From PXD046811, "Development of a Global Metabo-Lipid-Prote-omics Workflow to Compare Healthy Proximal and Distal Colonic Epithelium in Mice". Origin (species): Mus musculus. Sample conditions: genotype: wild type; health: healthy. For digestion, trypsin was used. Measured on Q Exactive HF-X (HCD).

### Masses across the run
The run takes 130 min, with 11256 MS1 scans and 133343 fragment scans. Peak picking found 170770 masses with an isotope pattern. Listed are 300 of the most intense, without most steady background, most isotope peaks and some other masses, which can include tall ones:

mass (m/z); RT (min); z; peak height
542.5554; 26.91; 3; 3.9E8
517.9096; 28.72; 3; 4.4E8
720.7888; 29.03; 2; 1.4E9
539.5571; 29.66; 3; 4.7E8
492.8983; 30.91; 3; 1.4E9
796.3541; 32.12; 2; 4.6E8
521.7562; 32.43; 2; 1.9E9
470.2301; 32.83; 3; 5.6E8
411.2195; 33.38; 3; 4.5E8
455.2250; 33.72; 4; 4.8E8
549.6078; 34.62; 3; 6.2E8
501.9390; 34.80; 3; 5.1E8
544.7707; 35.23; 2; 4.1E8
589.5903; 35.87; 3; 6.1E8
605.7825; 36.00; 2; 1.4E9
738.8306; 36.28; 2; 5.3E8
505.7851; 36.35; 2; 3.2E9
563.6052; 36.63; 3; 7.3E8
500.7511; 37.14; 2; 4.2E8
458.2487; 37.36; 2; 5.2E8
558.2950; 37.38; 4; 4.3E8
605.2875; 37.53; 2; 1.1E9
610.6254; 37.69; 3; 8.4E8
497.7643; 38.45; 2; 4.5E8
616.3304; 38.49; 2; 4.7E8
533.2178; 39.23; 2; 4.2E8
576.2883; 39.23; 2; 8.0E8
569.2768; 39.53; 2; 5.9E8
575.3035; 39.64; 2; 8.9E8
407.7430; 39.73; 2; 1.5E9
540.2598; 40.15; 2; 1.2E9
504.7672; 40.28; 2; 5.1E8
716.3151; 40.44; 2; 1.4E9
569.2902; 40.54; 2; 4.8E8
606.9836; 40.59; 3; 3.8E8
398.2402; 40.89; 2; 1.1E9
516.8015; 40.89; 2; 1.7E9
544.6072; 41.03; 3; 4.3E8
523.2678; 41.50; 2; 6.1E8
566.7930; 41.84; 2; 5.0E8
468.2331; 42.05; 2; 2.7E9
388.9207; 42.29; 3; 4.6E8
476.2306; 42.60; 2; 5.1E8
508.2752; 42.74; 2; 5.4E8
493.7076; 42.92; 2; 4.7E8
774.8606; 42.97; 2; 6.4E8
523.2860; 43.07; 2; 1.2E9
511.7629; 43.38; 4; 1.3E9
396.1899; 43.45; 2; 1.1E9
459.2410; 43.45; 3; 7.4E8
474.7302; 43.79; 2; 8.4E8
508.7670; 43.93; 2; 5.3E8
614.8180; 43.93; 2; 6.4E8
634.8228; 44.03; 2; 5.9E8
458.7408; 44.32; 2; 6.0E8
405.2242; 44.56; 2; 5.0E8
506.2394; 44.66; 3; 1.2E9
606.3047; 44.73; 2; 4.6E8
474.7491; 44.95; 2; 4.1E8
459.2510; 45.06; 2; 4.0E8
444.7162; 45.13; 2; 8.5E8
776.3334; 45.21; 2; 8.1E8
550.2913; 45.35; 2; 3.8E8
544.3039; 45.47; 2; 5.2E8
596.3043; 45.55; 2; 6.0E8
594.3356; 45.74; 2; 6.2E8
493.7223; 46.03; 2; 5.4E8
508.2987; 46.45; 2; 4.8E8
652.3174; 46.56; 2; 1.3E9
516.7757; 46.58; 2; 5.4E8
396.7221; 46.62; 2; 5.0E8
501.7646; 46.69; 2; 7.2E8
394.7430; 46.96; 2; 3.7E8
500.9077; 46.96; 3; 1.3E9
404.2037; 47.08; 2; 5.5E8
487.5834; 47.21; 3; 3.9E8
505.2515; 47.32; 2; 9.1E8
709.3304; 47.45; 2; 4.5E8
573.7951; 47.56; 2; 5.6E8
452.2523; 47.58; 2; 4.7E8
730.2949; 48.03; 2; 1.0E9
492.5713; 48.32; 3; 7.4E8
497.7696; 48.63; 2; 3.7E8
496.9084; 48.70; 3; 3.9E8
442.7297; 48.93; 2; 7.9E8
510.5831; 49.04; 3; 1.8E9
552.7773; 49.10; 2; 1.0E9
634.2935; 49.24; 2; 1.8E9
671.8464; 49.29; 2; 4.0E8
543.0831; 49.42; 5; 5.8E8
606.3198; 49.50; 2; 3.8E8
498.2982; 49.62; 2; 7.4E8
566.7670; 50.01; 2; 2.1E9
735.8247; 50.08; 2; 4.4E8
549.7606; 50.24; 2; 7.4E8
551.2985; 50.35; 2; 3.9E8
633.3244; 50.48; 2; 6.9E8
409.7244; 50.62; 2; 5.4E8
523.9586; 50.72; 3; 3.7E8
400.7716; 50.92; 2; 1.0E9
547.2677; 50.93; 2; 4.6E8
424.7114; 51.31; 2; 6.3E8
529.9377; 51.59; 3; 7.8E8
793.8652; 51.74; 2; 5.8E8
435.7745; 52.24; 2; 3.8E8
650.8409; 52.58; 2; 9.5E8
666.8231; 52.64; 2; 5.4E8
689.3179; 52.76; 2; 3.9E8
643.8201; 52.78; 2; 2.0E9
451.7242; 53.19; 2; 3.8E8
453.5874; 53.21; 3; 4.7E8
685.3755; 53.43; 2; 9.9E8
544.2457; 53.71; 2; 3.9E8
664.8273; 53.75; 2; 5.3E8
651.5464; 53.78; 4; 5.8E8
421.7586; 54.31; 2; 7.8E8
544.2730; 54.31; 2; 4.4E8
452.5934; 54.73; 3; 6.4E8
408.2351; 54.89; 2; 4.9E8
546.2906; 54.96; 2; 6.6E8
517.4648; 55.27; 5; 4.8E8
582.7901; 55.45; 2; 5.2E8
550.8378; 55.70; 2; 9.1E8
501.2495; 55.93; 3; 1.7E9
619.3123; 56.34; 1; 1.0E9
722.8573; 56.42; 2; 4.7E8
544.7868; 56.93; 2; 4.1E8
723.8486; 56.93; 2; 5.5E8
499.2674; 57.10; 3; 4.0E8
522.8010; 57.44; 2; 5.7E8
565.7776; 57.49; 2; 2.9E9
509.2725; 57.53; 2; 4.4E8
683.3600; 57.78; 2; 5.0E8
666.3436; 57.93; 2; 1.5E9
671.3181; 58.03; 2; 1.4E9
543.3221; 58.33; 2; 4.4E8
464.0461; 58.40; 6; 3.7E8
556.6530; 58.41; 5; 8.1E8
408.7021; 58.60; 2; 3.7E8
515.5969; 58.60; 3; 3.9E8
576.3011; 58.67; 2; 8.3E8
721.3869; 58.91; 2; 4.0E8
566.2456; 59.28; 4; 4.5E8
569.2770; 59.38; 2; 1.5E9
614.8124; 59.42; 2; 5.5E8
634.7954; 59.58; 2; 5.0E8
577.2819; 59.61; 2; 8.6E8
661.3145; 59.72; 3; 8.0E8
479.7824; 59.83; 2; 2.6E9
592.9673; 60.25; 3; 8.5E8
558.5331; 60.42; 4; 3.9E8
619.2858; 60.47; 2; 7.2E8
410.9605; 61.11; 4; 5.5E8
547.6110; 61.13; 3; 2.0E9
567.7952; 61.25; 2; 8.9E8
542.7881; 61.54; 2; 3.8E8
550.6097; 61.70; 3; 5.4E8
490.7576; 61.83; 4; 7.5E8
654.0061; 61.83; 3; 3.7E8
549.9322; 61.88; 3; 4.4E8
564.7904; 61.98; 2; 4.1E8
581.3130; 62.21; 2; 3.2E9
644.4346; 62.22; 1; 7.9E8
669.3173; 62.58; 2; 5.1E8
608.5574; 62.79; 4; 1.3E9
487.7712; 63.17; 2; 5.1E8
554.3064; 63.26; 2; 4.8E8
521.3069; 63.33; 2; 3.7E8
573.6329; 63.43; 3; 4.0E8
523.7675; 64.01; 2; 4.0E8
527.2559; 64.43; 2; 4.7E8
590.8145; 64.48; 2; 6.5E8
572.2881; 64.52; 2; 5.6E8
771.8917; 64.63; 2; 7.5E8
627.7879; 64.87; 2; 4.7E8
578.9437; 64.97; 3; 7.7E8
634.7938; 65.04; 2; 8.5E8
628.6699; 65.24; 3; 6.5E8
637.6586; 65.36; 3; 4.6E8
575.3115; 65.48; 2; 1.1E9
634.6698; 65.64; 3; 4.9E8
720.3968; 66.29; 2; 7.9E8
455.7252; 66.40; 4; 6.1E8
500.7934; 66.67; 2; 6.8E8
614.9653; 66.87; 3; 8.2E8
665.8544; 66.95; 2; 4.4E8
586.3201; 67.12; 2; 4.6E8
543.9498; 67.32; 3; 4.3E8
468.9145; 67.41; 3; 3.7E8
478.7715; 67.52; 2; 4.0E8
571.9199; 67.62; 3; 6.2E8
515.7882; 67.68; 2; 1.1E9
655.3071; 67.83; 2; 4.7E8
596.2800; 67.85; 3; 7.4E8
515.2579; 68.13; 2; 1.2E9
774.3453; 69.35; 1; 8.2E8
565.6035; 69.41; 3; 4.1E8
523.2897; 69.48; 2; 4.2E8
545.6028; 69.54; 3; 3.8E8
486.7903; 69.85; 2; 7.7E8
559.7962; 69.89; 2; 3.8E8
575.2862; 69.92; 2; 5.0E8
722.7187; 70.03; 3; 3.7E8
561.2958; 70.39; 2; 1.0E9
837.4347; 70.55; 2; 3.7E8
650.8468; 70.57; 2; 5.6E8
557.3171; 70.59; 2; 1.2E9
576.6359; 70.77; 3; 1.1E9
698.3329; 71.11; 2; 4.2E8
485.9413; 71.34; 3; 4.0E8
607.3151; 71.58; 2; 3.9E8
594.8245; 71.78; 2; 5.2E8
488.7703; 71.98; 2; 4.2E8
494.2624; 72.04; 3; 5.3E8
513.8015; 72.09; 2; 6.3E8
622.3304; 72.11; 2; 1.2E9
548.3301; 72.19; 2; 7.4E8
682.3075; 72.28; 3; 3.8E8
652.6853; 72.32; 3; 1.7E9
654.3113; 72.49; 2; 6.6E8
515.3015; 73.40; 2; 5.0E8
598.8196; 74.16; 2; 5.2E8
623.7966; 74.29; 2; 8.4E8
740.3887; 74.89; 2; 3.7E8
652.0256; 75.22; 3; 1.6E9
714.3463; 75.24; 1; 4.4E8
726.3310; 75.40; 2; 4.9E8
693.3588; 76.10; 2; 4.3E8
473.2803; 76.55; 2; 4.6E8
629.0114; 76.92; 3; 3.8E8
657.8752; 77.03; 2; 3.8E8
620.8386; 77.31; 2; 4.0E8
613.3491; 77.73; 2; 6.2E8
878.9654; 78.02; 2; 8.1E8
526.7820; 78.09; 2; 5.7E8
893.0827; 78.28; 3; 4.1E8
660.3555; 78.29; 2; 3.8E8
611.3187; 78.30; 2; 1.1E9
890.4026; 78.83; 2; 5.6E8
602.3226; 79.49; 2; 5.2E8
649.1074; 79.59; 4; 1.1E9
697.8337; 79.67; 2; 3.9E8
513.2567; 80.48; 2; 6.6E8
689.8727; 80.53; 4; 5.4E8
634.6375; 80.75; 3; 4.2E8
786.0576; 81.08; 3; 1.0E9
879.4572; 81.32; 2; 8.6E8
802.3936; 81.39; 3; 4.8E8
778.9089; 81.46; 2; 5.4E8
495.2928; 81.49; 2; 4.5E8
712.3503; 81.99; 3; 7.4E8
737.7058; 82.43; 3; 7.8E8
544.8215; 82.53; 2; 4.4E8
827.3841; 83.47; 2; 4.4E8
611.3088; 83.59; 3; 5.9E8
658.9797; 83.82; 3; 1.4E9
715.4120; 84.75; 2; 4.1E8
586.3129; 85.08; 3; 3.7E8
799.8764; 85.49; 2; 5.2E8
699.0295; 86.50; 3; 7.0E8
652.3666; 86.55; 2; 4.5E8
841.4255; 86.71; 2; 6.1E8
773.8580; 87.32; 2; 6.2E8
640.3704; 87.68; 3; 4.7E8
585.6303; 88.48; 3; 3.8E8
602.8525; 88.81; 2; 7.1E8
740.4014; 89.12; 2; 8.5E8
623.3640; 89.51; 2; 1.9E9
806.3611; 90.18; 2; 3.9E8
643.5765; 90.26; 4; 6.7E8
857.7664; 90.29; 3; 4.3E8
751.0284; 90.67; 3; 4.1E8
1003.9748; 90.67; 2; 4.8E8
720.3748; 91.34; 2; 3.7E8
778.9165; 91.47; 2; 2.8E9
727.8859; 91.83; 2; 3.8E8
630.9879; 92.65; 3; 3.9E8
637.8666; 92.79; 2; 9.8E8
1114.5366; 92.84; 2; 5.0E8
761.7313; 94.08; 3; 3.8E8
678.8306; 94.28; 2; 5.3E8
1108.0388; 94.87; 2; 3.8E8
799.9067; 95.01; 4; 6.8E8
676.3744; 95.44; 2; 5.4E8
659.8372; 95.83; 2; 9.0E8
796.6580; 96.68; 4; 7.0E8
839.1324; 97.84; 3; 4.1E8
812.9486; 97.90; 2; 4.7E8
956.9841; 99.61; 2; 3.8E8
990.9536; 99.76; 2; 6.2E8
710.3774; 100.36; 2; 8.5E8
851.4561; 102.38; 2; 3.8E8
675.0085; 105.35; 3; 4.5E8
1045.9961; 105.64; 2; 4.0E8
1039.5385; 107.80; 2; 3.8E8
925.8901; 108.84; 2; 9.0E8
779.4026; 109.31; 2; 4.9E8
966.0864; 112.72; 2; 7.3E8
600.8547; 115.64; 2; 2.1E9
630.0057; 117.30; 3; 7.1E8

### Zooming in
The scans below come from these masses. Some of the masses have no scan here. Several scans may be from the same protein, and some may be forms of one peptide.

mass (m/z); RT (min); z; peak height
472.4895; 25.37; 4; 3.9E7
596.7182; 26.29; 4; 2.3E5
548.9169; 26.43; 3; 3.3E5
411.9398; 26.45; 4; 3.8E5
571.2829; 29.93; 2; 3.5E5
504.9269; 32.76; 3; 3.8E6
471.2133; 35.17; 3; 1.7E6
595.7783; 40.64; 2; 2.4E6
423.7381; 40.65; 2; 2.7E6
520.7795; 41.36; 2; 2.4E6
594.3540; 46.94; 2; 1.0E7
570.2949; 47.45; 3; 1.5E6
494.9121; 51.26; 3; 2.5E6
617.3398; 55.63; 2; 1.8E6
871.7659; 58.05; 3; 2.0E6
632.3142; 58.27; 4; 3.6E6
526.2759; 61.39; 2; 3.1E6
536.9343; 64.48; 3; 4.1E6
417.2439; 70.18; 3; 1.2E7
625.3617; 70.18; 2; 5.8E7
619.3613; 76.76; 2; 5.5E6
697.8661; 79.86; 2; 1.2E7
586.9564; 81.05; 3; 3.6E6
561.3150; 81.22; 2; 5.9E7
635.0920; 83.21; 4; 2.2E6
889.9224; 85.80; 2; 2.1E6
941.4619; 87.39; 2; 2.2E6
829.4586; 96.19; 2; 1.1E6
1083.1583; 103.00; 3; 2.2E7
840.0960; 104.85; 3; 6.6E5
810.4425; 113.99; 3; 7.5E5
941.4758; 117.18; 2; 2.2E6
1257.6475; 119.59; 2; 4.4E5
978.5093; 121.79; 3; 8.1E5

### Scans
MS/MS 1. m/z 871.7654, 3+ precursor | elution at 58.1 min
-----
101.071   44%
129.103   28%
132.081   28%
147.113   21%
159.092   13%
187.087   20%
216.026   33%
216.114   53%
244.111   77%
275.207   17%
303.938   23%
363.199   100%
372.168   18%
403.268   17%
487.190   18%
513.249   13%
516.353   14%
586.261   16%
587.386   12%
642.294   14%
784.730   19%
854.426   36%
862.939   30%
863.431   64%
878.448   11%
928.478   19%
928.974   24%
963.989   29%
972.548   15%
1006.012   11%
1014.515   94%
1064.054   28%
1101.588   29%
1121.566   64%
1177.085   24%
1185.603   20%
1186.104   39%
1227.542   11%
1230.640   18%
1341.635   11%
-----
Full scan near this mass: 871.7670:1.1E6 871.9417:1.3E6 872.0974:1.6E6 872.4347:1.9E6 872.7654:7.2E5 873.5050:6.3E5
Best hit: GWQDVTATN[+0.9840]AYKKTSETLSQAGQK
Confidence: 70%
Could also be: GWQDVTATNAYKKTSETLSQAGQ[+0.9840]K, 10%; GWQDVTATNAYKKTSETLSQ[+0.9840]AGQK, 5%
The site of the modification is ambiguous.
From: Tumor protein D52 (Tpd52, Q62393)
Annotation for the leading candidate: {"101.071": "imm Q", "129.103": "y1-H2O", "147.113": "y1", "159.092": "imm W", "216.114": "a2", "244.111": "b2", "372.168": "b3", "487.190": "b4", "586.261": "b5", "928.478": "y17^2+", "928.974": "y17^2+ iso1", "963.989": "y18^2+", "1006.012": "y19-NH3^2+", "1014.515": "y19^2+", "1064.054": "y20^2+", "1121.566": "y21^2+", "1177.085": "y22-NH3^2+", "1185.603": "y22^2+", "1186.104": "y22^2+ iso1"}

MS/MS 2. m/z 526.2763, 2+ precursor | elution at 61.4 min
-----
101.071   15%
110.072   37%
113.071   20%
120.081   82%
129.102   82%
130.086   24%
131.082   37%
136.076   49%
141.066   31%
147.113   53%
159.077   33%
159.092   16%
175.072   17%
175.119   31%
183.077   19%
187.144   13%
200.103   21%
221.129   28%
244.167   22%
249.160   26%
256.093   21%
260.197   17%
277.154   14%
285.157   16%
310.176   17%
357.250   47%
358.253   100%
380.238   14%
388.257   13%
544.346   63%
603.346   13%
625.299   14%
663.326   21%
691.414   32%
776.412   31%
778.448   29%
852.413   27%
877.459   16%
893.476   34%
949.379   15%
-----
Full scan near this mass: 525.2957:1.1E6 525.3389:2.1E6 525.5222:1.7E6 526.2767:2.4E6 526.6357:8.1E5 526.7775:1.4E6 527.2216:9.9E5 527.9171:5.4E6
Best hit: GTDSFGVQIK
Confidence: 99%
From: Cingulin (Cgn, P59242)
Annotation: {"101.071": "imm Q", "120.081": "imm F", "129.102": "y1-H2O", "130.086": "y1-NH3", "131.082": "a2", "141.066": "b2-H2O", "147.113": "y1", "159.077": "b2", "256.093": "b3-H2O", "260.197": "y2", "285.157": "int(GVQ)", "388.257": "y3", "544.346": "y5", "691.414": "y6", "778.448": "y7", "893.476": "y8"}

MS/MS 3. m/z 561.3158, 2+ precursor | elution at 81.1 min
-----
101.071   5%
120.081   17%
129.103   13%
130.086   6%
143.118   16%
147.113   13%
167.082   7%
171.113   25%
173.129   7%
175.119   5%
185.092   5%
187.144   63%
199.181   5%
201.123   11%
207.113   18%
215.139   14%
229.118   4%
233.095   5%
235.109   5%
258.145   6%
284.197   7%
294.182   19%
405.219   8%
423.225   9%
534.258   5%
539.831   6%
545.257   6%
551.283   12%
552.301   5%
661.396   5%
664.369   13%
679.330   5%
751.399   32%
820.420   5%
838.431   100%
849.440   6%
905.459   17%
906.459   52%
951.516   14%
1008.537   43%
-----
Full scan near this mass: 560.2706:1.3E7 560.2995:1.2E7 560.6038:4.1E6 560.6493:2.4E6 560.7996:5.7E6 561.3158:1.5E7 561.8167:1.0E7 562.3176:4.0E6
Best hit: LGISSLQEFK
Confidence: 99%
From: Tumor protein D52 (Tpd52, Q62393)
Annotation: {"101.071": "imm Q", "120.081": "imm F", "129.103": "y1-H2O", "130.086": "y1-NH3", "143.118": "a2", "147.113": "y1", "171.113": "b2", "173.129": "int(IS-CO)", "201.123": "int(IS)", "258.145": "int(GIS)", "284.197": "b3", "294.182": "y2", "423.225": "y3", "534.258": "y4-NH3", "551.283": "y4", "664.369": "y5", "751.399": "y6", "820.420": "y7-H2O", "838.431": "y7", "951.516": "y8", "1008.537": "y9"}

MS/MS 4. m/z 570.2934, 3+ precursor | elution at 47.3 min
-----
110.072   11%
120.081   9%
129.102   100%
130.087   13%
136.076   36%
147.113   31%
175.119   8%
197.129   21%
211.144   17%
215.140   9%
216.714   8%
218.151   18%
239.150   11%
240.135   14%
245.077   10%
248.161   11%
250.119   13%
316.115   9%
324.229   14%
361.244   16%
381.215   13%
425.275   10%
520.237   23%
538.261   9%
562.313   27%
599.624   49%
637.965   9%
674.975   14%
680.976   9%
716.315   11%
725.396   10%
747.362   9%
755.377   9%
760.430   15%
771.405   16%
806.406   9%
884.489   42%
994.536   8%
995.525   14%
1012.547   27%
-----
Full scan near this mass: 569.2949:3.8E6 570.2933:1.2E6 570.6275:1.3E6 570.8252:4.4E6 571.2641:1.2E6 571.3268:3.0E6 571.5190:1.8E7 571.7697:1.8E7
Best hit: SLREPGSGPDKYFQK
Confidence: 60%
From: Hephaestin (Heph, Q9Z0Z4), if the peptide is right
Annotation: {"120.081": "imm F", "129.102": "y1-H2O", "130.087": "y1-NH3", "136.076": "imm Y", "147.113": "y1"}
Probable second peptide in the scan: KQLYNIYAK/2 at m/z 570.83, with y2 218.151, y3 381.215, b6 760.430, y6 771.405, y7 884.489, b8 994.536, y8 1012.547

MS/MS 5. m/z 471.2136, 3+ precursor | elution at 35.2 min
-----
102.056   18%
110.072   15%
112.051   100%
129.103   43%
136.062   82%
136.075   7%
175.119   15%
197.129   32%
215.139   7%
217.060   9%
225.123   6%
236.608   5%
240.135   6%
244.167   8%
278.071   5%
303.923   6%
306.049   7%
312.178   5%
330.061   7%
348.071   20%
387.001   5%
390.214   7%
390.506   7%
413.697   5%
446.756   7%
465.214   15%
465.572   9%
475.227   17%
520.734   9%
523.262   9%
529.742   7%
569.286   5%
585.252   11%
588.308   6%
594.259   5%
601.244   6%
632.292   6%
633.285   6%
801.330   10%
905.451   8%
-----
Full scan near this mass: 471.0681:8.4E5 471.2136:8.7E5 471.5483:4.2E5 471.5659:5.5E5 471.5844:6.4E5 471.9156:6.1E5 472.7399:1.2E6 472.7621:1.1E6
Best hit: [-17.0265]-QLEEKAEEC[+57.0215]HR
Confidence: 99%
From: Cingulin (Cgn, P59242)
Annotation: {"102.056": "imm E", "110.072": "imm H", "175.119": "y1", "197.129": "a2", "225.123": "b2", "236.608": "y3^2+", "312.178": "y2", "465.214": "y7^2+", "520.734": "y8-H2O^2+", "529.742": "y8^2+", "585.252": "y9-H2O^2+", "594.259": "y9^2+", "801.330": "y6"}

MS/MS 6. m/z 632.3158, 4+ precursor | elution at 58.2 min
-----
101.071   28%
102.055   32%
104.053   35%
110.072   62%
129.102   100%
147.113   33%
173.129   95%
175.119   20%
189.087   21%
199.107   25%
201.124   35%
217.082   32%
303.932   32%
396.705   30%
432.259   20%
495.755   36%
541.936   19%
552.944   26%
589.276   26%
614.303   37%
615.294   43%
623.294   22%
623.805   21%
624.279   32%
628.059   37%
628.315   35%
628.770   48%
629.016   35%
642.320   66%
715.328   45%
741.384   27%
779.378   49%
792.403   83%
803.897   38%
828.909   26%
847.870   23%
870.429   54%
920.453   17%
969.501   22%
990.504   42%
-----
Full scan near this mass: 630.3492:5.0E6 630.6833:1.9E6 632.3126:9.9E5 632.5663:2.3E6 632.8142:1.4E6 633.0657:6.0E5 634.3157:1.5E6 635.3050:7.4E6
Best hit: RQDLEVEVKDEQHQC[+57.0215]SLGSLR
Confidence: 90%
From: Extended synaptotagmin-2 (Esyt2, Q3TZZ7)
Annotation: {"101.071": "imm Q", "102.055": "imm E", "110.072": "imm H", "173.129": "int(SL-CO)", "175.119": "y1", "201.124": "int(SL)", "396.705": "y7^2+", "432.259": "y4", "552.944": "y14^3+", "628.059": "parent-NH3^4+", "628.315": "parent-NH3^4+ iso1", "642.320": "b5", "715.328": "y12^2+", "741.384": "b6", "779.378": "y13^2+", "792.403": "y7", "803.897": "b13^2+", "828.909": "y14^2+", "870.429": "b7", "920.453": "y8", "969.501": "b8"}

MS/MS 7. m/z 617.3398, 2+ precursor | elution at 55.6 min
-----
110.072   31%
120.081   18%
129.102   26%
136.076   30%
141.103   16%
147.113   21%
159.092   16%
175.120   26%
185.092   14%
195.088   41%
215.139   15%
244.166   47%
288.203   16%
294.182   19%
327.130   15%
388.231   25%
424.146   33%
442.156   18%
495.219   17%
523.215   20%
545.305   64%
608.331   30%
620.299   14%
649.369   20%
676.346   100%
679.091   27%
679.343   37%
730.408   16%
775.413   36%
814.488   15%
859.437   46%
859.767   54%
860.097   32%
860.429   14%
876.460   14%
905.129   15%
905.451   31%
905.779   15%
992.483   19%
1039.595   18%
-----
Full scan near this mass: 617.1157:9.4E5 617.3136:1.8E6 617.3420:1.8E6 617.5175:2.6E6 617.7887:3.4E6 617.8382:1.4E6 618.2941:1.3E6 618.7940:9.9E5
Best hit: unknown

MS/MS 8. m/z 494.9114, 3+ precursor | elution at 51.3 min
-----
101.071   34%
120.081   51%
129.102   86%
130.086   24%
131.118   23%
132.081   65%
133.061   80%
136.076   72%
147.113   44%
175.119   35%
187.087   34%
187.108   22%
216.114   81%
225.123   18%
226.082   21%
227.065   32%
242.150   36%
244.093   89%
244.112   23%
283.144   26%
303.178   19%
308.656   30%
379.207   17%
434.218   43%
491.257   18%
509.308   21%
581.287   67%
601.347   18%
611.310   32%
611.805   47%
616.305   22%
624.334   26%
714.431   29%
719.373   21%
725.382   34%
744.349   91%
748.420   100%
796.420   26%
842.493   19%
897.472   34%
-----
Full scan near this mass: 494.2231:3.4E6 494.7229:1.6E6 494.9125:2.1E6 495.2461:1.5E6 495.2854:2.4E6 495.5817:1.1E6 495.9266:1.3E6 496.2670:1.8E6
Best hit: GWQDVTATN[+0.9840]AYKK
Confidence: 99%
From: Tumor protein D52 (Tpd52, Q62393)
Annotation: {"101.071": "imm Q", "129.102": "y1-H2O", "130.086": "y1-NH3", "136.076": "imm Y", "147.113": "y1", "216.114": "a2", "509.308": "y4", "611.310": "y11-H2O^2+", "611.805": "y11-NH3^2+", "624.334": "y5", "725.382": "y6", "796.420": "y7", "897.472": "y8"}

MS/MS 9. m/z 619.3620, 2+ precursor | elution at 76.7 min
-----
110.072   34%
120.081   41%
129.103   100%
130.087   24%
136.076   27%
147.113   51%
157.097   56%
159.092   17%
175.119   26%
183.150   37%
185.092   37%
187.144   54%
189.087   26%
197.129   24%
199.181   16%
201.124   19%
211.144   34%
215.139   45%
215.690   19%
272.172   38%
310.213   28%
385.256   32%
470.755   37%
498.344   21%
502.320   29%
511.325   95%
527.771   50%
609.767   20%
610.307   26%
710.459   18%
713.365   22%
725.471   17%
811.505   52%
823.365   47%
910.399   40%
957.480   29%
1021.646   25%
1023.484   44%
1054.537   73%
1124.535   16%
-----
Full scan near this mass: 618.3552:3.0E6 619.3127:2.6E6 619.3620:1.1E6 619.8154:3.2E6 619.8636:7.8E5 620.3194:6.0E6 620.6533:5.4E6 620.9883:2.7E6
Best hit: DTPLTLTVLHK
Confidence: 90%
From: Corticosteroid-binding globulin (Serpina6, Q06770)
Annotation: {"110.072": "imm H", "129.103": "y1-H2O", "130.087": "y1-NH3", "147.113": "y1", "189.087": "a2", "502.320": "y9-H2O^2+", "511.325": "y9^2+", "710.459": "y6", "811.505": "y7", "1021.646": "y9"}

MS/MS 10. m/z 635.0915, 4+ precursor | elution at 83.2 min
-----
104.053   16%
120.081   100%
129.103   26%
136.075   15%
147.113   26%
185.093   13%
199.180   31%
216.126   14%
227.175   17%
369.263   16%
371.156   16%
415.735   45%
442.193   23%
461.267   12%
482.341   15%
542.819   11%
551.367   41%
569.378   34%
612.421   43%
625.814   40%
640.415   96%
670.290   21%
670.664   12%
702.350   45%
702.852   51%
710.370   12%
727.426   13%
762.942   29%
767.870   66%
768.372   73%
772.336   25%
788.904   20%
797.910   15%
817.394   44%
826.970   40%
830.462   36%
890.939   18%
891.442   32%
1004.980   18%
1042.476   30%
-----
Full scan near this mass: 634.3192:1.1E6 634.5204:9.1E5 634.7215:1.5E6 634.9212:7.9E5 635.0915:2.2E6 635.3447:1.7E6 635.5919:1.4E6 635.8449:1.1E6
Best hit: GAHSFNSALQAGRPVTLPDITSVAK
Confidence: 90%
From: Serine dehydratase-like (Sdsl, Q8R238)
Annotation: {"120.081": "imm F", "129.103": "y1-H2O", "147.113": "y1", "415.735": "y8^2+", "727.426": "y14^2+", "762.942": "y15^2+", "772.336": "b8", "788.904": "b16-H2O^2+", "797.910": "b16^2+", "826.970": "y16^2+", "830.462": "y8"}

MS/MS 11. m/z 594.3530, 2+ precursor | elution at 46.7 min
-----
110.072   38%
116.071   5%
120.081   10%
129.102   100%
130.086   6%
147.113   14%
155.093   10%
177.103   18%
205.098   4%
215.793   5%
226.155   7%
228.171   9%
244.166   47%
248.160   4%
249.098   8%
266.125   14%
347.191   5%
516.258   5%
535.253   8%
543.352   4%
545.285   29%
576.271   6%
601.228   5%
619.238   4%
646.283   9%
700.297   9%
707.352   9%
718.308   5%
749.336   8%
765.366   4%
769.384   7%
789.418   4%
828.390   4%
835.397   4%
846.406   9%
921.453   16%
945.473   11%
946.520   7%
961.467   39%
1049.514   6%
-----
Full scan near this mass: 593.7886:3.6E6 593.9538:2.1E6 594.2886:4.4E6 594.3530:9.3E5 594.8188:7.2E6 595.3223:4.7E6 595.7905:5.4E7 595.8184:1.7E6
Best hit: KLEAAATALATK
Confidence: 90%
From: Large ribosomal subunit protein uL4 (Rpl4, Q9D8E6)
Annotation: {"129.102": "y1-H2O", "130.086": "y1-NH3", "147.113": "y1", "248.160": "y2", "946.520": "y10"}
Probable second peptide in the scan: VKGDMDVTVPK/2 at m/z 594.82, with b2 228.171, y2 244.166, y5 543.352, b6 646.283, y7 789.418, b8 846.406, b9 945.473, y9 961.467

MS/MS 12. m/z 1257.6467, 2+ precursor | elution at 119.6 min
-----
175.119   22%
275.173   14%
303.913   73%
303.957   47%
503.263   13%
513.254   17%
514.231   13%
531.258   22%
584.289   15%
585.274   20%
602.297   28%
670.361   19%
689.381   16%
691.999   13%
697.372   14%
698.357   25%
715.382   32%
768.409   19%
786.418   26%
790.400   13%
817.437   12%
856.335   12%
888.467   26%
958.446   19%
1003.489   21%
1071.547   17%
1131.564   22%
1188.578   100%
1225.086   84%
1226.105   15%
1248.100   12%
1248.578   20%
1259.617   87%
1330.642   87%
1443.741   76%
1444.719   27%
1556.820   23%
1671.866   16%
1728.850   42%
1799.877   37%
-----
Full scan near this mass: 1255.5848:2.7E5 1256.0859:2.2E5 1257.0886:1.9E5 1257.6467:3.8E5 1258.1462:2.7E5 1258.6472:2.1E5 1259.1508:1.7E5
Best hit: ATMNLALAGDILAAGQDAQC[+57.0215]QLLR
Confidence: 99%
From: Guanine nucleotide-exchange factor SEC12 (Preb, Q9WUQ2)
Annotation: {"175.119": "y1", "503.263": "a5", "513.254": "b5-H2O", "514.231": "b5-NH3", "531.258": "b5", "584.289": "b6-H2O", "585.274": "b6-NH3", "602.297": "b6", "689.381": "y5", "697.372": "b7-H2O", "698.357": "b7-NH3", "715.382": "b7", "768.409": "b8-H2O", "786.418": "b8", "817.437": "y6", "888.467": "y7", "1003.489": "y8", "1071.547": "b11", "1131.564": "y9", "1188.578": "y10", "1259.617": "y11", "1330.642": "y12", "1443.741": "y13", "1556.820": "y14", "1671.866": "y15", "1728.850": "y16", "1799.877": "y17"}

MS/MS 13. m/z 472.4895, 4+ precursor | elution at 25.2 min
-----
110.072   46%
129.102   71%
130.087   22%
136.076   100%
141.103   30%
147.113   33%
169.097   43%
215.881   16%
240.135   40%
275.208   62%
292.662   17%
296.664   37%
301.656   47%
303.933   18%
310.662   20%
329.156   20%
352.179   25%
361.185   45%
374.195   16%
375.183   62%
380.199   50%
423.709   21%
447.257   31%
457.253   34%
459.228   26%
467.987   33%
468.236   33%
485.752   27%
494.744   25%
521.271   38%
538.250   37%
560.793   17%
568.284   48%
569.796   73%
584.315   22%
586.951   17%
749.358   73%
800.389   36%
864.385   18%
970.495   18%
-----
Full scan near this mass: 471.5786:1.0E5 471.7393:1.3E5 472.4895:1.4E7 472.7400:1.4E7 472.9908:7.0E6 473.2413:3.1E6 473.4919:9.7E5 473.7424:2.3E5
Best hit: ENIATYGPQESSHVNLK
Confidence: 60%
From: Hephaestin (Heph, Q9Z0Z4), if the peptide is right
Annotation: {"110.072": "imm H", "129.102": "y1-H2O", "130.087": "y1-NH3", "136.076": "imm Y", "147.113": "y1", "380.199": "y10^3+", "467.987": "parent-H2O^4+", "468.236": "parent-H2O^4+ iso1", "521.271": "y9^2+", "560.793": "y10-H2O^2+", "569.796": "y10^2+"}

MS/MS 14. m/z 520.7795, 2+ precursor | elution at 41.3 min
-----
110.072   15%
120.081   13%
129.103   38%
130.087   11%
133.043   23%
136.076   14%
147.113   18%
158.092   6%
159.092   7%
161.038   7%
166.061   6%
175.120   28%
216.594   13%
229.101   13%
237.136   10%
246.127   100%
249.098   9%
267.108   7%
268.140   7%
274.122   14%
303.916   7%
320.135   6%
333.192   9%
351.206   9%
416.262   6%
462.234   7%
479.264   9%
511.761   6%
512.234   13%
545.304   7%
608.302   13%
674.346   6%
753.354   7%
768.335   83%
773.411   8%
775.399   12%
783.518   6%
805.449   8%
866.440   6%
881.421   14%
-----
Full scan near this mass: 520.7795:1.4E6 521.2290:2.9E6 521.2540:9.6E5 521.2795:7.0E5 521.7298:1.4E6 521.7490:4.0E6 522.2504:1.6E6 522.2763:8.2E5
Best hit: [-17.0265]-QRVEEQLR
Confidence: 90%
From: Cingulin (Cgn, P59242)
Annotation: {"158.092": "y1-NH3", "175.120": "y1", "268.140": "b2", "416.262": "y3", "545.304": "y4", "674.346": "y5", "753.354": "b6", "773.411": "y6", "866.440": "b7"}
Probable second peptide in the scan: C[+57.0215]IC[+57.0215]EQGFK/2 at m/z 521.23, with y1 147.113, b2 274.122, y4 479.264, y5 608.302, y6 768.335, y7 881.421

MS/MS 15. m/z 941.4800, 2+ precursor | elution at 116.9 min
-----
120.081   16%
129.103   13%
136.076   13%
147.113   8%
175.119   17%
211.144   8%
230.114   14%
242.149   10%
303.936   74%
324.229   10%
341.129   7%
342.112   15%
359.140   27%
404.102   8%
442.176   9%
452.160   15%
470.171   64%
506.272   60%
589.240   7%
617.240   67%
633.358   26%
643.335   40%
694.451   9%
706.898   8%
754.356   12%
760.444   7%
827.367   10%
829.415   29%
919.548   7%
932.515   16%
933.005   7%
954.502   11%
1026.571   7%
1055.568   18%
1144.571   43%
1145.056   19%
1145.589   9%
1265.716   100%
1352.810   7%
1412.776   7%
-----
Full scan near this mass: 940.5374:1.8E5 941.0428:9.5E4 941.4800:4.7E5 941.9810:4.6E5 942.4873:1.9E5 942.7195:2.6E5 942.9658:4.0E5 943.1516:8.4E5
Best hit: C[+57.0215]PTQ[-17.0265]FPLILWHPYAR
Confidence: 75%
From: Protein Niban 2 (Niban2, Q8R1F1), if the peptide is right
Annotation: {"120.081": "imm F", "136.076": "imm Y", "175.119": "y1", "211.144": "int(PL)", "324.229": "int(PLI)", "341.129": "b3-H2O", "359.140": "b3", "442.176": "a4", "452.160": "b4-H2O", "470.171": "b4", "506.272": "y4", "617.240": "b5", "633.358": "y10^2+", "643.335": "y5", "706.898": "y11^2+", "827.367": "b7", "829.415": "y6", "1055.568": "y8", "1265.716": "y10", "1412.776": "y11"}

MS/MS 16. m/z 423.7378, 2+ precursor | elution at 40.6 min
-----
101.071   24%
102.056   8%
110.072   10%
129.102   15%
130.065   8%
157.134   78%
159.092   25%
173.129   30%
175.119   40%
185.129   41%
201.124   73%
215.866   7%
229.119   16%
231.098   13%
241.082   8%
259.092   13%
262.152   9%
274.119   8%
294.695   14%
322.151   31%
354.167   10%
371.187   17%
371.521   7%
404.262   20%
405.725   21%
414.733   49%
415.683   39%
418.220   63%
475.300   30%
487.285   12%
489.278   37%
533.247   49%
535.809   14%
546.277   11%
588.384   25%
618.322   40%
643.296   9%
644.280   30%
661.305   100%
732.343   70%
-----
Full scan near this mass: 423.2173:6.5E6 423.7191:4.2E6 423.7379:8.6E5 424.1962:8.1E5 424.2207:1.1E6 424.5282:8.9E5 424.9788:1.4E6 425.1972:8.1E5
Best hit: EELRATK
Confidence: 70%
From: Cingulin (Cgn, P59242), if the peptide is right
Annotation: {"102.056": "a1", "129.102": "y1-H2O", "231.098": "a2", "241.082": "b2-H2O", "259.092": "b2", "294.695": "y5^2+", "354.167": "b3-H2O", "414.733": "parent-H2O^2+", "475.300": "y4", "588.384": "y5"}
Probable second peptide in the scan: LAQDGWR/2 at m/z 423.22, with y1 175.119, b2 185.129, y3 418.220, y4 533.247, y5 661.305, y6 732.343

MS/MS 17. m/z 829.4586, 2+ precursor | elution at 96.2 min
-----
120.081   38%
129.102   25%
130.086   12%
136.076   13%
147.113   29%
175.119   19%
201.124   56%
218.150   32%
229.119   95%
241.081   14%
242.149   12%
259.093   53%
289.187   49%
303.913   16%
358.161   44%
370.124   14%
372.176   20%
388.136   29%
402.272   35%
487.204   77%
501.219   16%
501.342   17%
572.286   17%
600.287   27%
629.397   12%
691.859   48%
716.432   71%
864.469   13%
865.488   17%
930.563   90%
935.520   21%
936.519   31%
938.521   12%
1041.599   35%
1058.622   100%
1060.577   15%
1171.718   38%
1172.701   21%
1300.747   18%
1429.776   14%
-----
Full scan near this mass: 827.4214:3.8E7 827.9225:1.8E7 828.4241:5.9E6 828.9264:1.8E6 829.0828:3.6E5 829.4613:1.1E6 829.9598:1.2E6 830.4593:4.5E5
Best hit: VEEEIQTLSQVLAAK
Confidence: 99%
From: Tumor protein D52 (Tpd52, Q62393)
Annotation: {"129.102": "y1-H2O", "130.086": "y1-NH3", "147.113": "y1", "201.124": "a2", "218.150": "y2", "229.119": "b2", "241.081": "int(EE-H2O)", "242.149": "int(IQ)", "259.093": "int(EE)", "289.187": "y3", "358.161": "b3", "370.124": "int(EEE-H2O)", "372.176": "int(EEI)", "388.136": "int(EEE)", "402.272": "y4", "487.204": "b4", "501.219": "int(EEEI)", "501.342": "y5", "600.287": "b5", "629.397": "y6", "716.432": "y7", "930.563": "y9", "1041.599": "y10-NH3", "1058.622": "y10", "1300.747": "y12"}

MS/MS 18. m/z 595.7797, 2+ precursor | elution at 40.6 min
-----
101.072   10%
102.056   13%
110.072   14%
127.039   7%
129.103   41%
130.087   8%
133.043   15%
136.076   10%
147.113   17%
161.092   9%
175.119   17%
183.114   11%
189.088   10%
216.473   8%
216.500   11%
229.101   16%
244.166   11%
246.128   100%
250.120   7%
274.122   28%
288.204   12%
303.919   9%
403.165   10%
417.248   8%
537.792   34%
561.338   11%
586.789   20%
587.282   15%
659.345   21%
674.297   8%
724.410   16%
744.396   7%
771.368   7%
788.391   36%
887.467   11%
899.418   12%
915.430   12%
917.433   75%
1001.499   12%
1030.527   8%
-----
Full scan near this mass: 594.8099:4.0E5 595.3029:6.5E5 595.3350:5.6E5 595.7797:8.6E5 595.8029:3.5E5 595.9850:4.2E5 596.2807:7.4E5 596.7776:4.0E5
Best hit: C[+57.0215]LEENQELR
Confidence: 99%
From: NF-kappa-B essential modulator (Ikbkg, O88522)
Annotation: {"101.072": "imm Q", "102.056": "imm E", "133.043": "a1", "175.119": "y1", "246.128": "a2", "274.122": "b2", "288.204": "y2", "403.165": "b3", "417.248": "y3", "659.345": "y5", "771.368": "y6-NH3", "788.391": "y6", "899.418": "y7-H2O", "917.433": "y7", "1030.527": "y8"}

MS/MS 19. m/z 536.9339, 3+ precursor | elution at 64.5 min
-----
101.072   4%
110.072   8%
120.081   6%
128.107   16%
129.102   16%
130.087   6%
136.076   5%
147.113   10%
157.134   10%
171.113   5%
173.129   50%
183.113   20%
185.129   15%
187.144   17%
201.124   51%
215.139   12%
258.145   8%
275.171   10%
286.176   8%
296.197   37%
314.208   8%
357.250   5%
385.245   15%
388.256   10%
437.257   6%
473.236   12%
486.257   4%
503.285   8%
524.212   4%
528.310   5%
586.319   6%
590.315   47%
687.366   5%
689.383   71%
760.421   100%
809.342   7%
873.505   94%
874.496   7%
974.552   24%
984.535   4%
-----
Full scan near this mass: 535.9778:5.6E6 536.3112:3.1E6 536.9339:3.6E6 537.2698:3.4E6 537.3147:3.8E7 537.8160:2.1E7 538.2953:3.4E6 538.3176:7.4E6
Best hit: AHEGEIGDLTLGPDGK
Confidence: 90%
From: Guanine nucleotide-exchange factor SEC12 (Preb, Q9WUQ2)
Annotation: {"110.072": "imm H", "129.102": "y1-H2O", "130.087": "y1-NH3", "147.113": "y1", "473.236": "y5", "524.212": "b5", "586.319": "y6", "687.366": "y7", "809.342": "b8"}

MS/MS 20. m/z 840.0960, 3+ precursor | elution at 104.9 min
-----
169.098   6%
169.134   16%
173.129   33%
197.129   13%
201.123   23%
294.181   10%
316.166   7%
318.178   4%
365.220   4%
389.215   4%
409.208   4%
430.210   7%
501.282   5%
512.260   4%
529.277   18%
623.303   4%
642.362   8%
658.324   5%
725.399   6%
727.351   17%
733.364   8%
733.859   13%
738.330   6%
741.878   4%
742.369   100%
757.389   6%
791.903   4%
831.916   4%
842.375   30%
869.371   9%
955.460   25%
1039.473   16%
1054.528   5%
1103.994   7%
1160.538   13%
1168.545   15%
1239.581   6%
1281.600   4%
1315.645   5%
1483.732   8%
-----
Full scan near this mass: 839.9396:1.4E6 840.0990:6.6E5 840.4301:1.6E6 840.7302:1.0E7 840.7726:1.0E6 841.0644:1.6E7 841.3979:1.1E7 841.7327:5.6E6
Best hit: LRQPPPC[+57.0215]YLTAWDSSTFLPLR
Confidence: 40%
Could also be: KPEEGEGSPGTGGVQC[+57.0215]YKILQRK, 10%
The evidence is split between these peptides.
From: Guanine nucleotide-exchange factor SEC12 (Preb, Q9WUQ2), if the peptide is right
Annotation for the leading candidate: {"365.220": "y6-NH3^2+", "733.364": "b12-H2O^2+", "733.859": "b12-NH3^2+", "742.369": "b12^2+", "955.460": "y16-NH3^2+", "1483.732": "b12"}

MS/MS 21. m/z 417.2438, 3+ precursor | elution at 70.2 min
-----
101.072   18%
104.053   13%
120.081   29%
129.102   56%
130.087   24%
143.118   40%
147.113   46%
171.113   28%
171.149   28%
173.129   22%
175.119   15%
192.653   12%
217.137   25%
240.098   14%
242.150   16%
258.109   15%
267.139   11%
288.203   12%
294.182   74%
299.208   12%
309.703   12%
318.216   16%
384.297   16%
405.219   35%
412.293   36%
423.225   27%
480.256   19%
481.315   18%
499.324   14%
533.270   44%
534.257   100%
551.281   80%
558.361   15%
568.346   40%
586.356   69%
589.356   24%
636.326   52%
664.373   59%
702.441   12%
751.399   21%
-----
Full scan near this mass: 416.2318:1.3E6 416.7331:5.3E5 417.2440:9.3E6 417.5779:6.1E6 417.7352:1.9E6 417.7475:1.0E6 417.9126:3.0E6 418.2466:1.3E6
Against scan 3, this peptide measures about 128.09 Da heavier. Shared peaks include that scan's y1, y2, y3, y4, y5 and y6. Moved by the same mass: scan 3's b2 to 299.208 (b3 here), b3 to 412.293 (b4 here).
Best hit: KLGISSLQEFK
Confidence: 99%
From: Tumor protein D52 (Tpd52, Q62393)
Annotation: {"101.072": "imm Q", "120.081": "imm F", "129.102": "y1-H2O", "130.087": "y1-NH3", "143.118": "int(LG-CO)", "147.113": "y1", "171.113": "int(LG)", "240.098": "int(QE-H2O)", "242.150": "int(LQ)", "258.109": "int(QE)", "267.139": "y4-H2O^2+", "294.182": "y2", "299.208": "b3", "384.297": "a4", "412.293": "b4", "423.225": "y3", "481.315": "b5-H2O", "499.324": "b5", "533.270": "y4-H2O", "534.257": "y4-NH3", "551.281": "y4", "558.361": "a6", "568.346": "b6-H2O", "586.356": "b6", "664.373": "y5", "751.399": "y6"}

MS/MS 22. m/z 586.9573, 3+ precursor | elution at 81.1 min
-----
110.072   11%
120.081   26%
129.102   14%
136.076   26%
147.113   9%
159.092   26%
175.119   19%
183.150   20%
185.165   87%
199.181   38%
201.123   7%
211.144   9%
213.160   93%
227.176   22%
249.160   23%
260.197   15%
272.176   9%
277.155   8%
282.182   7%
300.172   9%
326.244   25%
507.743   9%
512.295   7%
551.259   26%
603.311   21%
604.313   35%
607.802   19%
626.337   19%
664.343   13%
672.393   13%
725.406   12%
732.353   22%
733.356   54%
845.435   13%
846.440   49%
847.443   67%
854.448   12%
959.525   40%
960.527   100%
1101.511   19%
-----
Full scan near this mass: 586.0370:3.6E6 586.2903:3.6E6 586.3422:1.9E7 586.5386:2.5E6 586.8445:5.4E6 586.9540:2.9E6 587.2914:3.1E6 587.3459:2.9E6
Best hit: SGTWLISC[+57.0215]EVNSHLR
Confidence: 99%
From: Hephaestin (Heph, Q9Z0Z4)
Annotation: {"110.072": "imm H", "159.092": "imm W", "175.119": "y1", "507.743": "y8^2+", "512.295": "y4", "551.259": "y9^2+", "607.802": "y10^2+", "626.337": "y5", "664.343": "y11^2+", "725.406": "y6", "854.448": "y7", "1101.511": "y9"}

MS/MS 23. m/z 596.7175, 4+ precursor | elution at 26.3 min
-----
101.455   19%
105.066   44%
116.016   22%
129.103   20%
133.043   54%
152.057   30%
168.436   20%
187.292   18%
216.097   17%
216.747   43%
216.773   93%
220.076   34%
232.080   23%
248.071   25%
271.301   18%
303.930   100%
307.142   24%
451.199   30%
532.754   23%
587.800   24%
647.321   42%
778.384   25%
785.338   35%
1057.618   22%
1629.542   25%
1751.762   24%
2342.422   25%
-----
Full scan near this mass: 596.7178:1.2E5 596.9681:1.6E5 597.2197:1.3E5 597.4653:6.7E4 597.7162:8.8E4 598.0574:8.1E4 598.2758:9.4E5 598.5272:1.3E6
Best hit: not identified

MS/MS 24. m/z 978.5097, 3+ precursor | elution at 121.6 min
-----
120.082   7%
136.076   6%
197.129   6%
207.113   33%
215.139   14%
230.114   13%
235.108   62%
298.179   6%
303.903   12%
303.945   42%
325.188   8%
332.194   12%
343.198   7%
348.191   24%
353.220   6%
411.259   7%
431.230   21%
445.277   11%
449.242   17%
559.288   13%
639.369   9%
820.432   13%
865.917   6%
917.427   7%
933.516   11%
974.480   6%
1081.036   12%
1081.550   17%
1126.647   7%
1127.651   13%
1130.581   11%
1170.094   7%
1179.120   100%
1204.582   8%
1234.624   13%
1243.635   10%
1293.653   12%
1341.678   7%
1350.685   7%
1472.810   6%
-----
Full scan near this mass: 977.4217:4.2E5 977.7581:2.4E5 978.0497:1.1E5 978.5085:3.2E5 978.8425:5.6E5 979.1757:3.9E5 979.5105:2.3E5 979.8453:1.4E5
Best hit: SFLTQPVTLLDIYTHWQQTSELGQK
Confidence: 90%
From: Treacle protein (Tcof1, O08784)
Annotation: {"120.082": "imm F", "136.076": "imm Y", "197.129": "int(PV)", "207.113": "a2", "215.139": "int(LT)", "230.114": "int(TQ)", "235.108": "b2", "325.188": "int(QPV)", "332.194": "y3", "343.198": "int(LTQ)", "348.191": "b3", "411.259": "int(PVTL)", "431.230": "b4-H2O", "445.277": "y4", "449.242": "b4", "559.288": "b5-H2O", "639.369": "int(PVTLLD)", "917.427": "y15^2+", "1081.036": "y18^2+", "1130.581": "y19^2+", "1170.094": "y20-H2O^2+", "1179.120": "y20^2+", "1204.582": "y10", "1234.624": "y21-NH3^2+", "1293.653": "y22^2+", "1341.678": "y11"}

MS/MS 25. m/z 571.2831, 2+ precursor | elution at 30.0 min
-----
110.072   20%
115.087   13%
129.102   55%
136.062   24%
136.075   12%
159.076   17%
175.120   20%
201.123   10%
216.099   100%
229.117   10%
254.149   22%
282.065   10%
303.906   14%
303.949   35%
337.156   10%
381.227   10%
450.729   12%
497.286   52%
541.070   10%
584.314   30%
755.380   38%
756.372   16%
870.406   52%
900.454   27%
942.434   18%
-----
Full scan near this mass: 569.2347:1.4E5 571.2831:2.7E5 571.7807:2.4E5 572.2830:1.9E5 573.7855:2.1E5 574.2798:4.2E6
Best hit: GTLDGNSPPQR
Confidence: 99%
From: Hephaestin (Heph, Q9Z0Z4)
Annotation: {"159.076": "b2", "175.120": "y1", "254.149": "b3-H2O", "497.286": "y4", "584.314": "y5", "755.380": "y7", "870.406": "y8"}

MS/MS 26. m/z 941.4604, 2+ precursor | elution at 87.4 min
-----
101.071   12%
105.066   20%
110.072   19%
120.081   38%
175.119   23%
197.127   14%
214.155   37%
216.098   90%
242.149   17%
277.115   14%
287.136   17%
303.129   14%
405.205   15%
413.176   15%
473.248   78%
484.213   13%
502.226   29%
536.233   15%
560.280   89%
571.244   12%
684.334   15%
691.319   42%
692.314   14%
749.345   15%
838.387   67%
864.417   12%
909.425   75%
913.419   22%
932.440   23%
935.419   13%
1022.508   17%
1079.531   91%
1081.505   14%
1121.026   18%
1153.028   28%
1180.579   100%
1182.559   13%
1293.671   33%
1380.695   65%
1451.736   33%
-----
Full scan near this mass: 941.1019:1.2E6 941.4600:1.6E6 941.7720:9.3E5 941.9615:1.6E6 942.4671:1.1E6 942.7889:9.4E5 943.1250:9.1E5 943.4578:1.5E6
Best hit: SQSQASLTGLAFMSPSNR
Confidence: 99%
From: Cingulin (Cgn, P59242)
Annotation: {"101.071": "imm Q", "120.081": "imm F", "175.119": "y1", "216.098": "b2", "242.149": "int(GLA)", "287.136": "int(SQA)", "303.129": "b3", "413.176": "b4-H2O", "473.248": "y4", "484.213": "b5-H2O", "502.226": "b5", "560.280": "y5", "571.244": "b6-H2O", "684.334": "b7-H2O", "691.319": "y6", "838.387": "y7", "909.425": "y8", "1022.508": "y9", "1079.531": "y10", "1180.579": "y11", "1293.671": "y12", "1380.695": "y13", "1451.736": "y14"}

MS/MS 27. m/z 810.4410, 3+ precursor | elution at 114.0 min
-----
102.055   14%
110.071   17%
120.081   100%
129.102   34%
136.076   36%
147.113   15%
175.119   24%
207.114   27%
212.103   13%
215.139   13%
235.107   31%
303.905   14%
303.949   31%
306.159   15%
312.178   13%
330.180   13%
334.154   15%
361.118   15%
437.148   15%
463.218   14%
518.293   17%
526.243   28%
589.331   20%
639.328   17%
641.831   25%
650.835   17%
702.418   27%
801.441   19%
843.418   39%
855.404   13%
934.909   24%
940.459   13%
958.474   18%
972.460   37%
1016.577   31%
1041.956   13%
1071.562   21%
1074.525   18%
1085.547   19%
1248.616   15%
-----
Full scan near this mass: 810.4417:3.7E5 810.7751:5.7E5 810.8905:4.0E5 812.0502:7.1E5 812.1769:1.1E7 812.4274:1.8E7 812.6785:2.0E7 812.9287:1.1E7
Best hit: ELTKVEEEIQTLSQVLAAK[+43.0058]EK
Confidence: 35%
From: Tumor protein D52 (Tpd52, Q62393), if the peptide is right
Annotation: {"102.055": "a1", "129.102": "y1-H2O", "147.113": "y1", "215.139": "a2", "518.293": "y4", "589.331": "y5", "641.831": "b11-H2O^2+", "650.835": "b11^2+", "702.418": "y6", "940.459": "b8-H2O", "958.474": "b8", "1016.577": "y9", "1071.562": "b9"}

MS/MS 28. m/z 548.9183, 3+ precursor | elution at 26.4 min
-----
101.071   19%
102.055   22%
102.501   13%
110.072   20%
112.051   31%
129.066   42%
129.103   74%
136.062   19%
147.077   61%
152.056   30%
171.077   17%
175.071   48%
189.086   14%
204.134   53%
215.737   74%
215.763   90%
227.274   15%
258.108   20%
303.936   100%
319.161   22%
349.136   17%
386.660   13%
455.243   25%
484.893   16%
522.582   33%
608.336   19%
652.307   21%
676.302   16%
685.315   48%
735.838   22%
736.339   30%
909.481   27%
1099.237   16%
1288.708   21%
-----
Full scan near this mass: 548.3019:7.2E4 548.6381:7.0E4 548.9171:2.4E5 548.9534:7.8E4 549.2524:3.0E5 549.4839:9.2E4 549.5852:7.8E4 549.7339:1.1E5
Best hit: SSTSDEEPKDHLN[+0.9840]GK
Confidence: 90%
From: Cingulin (Cgn, P59242)
Annotation: {"102.055": "imm E", "110.072": "imm H", "129.103": "y1-H2O", "147.077": "a2", "175.071": "b2", "204.134": "y2", "258.108": "b3-H2O", "319.161": "y3", "455.243": "y8^2+", "685.315": "y12^2+", "735.838": "y13^2+", "736.339": "y13^2+ iso1", "909.481": "y8"}

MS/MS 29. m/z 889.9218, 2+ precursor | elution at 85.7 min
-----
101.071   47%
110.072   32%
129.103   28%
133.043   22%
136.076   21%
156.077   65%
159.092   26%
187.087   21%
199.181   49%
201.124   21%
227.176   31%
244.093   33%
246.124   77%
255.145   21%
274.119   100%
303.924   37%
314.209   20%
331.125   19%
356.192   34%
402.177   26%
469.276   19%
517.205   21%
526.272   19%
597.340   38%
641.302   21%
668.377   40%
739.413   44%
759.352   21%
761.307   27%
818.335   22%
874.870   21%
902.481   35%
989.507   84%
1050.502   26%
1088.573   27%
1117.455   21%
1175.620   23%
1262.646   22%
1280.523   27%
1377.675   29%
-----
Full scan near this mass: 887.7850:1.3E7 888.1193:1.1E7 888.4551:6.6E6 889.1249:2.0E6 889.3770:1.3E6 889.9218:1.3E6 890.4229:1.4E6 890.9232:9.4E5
Best hit: SWQDSSVSYAAGALTVH
Confidence: 99%
From: Protein MEMO1 (Memo1, Q91VH6)
Annotation: {"101.071": "imm Q", "110.072": "imm H", "136.076": "imm Y", "156.077": "y1", "159.092": "imm W", "201.124": "int(TV)", "244.093": "int(QD)", "246.124": "a2", "255.145": "y2", "274.119": "b2", "314.209": "int(LTV)", "331.125": "int(QDS)", "356.192": "y3", "402.177": "b3", "469.276": "y4", "517.205": "b4", "597.340": "y6", "668.377": "y7", "739.413": "y8", "902.481": "y9", "989.507": "y10", "1088.573": "y11", "1175.620": "y12", "1262.646": "y13", "1377.675": "y14"}

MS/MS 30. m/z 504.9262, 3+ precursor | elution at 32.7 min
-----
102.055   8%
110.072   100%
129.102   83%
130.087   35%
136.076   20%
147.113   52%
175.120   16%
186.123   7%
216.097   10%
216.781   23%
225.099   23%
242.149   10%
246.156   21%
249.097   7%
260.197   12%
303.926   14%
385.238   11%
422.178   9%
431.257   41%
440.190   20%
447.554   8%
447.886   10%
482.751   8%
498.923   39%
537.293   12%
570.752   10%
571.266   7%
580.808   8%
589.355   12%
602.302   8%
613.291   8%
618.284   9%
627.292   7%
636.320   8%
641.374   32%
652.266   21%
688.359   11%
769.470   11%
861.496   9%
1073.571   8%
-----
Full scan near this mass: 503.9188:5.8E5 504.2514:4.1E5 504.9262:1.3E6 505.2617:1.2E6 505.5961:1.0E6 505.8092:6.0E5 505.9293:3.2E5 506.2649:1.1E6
Best hit: HSQSPDSGKESLLK
Confidence: 99%
From: Cingulin (Cgn, P59242)
Annotation: {"102.055": "imm E", "110.072": "imm H", "129.102": "y1-H2O", "130.087": "y1-NH3", "147.113": "y1", "186.123": "int(GK)", "216.097": "int(SQ)", "225.099": "b2", "260.197": "y2", "422.178": "b4-H2O", "431.257": "y8^2+", "440.190": "b4", "498.923": "parent-H2O^3+", "537.293": "y10^2+", "570.752": "b11^2+", "580.808": "y11^2+", "589.355": "y5", "618.284": "b12-H2O^2+", "627.292": "b12^2+", "636.320": "y12-NH3^2+", "652.266": "b6", "688.359": "y13^2+", "861.496": "y8", "1073.571": "y10"}

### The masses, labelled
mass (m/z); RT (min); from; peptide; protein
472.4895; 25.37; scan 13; ENIATYGPQESSHVNLK (uncertain); Heph, if the peptide is right
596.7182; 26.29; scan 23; unknown; -
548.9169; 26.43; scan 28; SSTSDEEPKDHLN[+0.9840]GK; Cgn
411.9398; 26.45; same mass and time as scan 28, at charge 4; SSTSDEEPKDHLN[+0.9840]GK; Cgn
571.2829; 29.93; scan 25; GTLDGNSPPQR; Heph
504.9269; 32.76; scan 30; HSQSPDSGKESLLK; Cgn
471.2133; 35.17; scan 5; [-17.0265]-QLEEKAEEC[+57.0215]HR; Cgn
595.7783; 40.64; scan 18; C[+57.0215]LEENQELR; Ikbkg
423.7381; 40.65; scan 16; EELRATK (uncertain); Cgn, if the peptide is right
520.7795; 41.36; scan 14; [-17.0265]-QRVEEQLR; Cgn
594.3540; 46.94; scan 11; KLEAAATALATK; Rpl4
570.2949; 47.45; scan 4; SLREPGSGPDKYFQK (uncertain); Heph, if the peptide is right
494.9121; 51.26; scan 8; GWQDVTATN[+0.9840]AYKK; Tpd52
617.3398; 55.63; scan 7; unknown; -
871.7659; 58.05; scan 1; GWQDVTATN[+0.9840]AYKKTSETLSQAGQK (site uncertain); Tpd52
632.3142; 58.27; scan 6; RQDLEVEVKDEQHQC[+57.0215]SLGSLR; Esyt2
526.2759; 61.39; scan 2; GTDSFGVQIK; Cgn
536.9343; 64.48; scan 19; AHEGEIGDLTLGPDGK; Preb
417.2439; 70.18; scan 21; KLGISSLQEFK; Tpd52
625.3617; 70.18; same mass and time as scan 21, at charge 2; KLGISSLQEFK; Tpd52
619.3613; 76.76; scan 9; DTPLTLTVLHK; Serpina6
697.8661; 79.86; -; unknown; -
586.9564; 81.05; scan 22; SGTWLISC[+57.0215]EVNSHLR; Heph
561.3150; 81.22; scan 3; LGISSLQEFK; Tpd52
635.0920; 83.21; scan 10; GAHSFNSALQAGRPVTLPDITSVAK; Sdsl
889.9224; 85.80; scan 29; SWQDSSVSYAAGALTVH; Memo1
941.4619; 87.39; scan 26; SQSQASLTGLAFMSPSNR; Cgn
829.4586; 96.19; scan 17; VEEEIQTLSQVLAAK; Tpd52
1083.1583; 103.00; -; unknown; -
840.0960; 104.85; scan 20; LRQPPPC[+57.0215]YLTAWDSSTFLPLR (only a guess); Preb, if the peptide is right
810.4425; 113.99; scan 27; ELTKVEEEIQTLSQVLAAK[+43.0058]EK (only a guess); Tpd52, if the peptide is right
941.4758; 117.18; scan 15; C[+57.0215]PTQ[-17.0265]FPLILWHPYAR (uncertain); Niban2, if the peptide is right
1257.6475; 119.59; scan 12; ATMNLALAGDILAAGQDAQC[+57.0215]QLLR; Preb
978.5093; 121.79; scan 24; SFLTQPVTLLDIYTHWQQTSELGQK; Tcof1

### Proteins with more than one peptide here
- Scans 1, 3, 8, 17 and 21: 5 peptides of Tumor protein D52 (Tpd52, Q62393). These scans cover residues 85-99, 109-119 and 125-148 of its 224 residues. Scan 27 may belong here too.
- Scans 2, 5, 14, 26, 28 and 30: 6 peptides of Cingulin (Cgn, P59242). These scans cover residues 68-77, 111-125, 129-146, 383-393, 442-455 and 472-479 of its 1191 residues. Scan 16 may belong here too.
- Scans 12 and 19: 2 peptides of Guanine nucleotide-exchange factor SEC12 (Preb, Q9WUQ2). These scans cover residues 71-94 and 194-209 of its 417 residues. Scan 20 may belong here too.
- Scans 22 and 25: 2 peptides of Hephaestin (Heph, Q9Z0Z4). These scans cover residues 209-219 and 340-354 of its 1157 residues. Scans 4 and 13 may belong here too.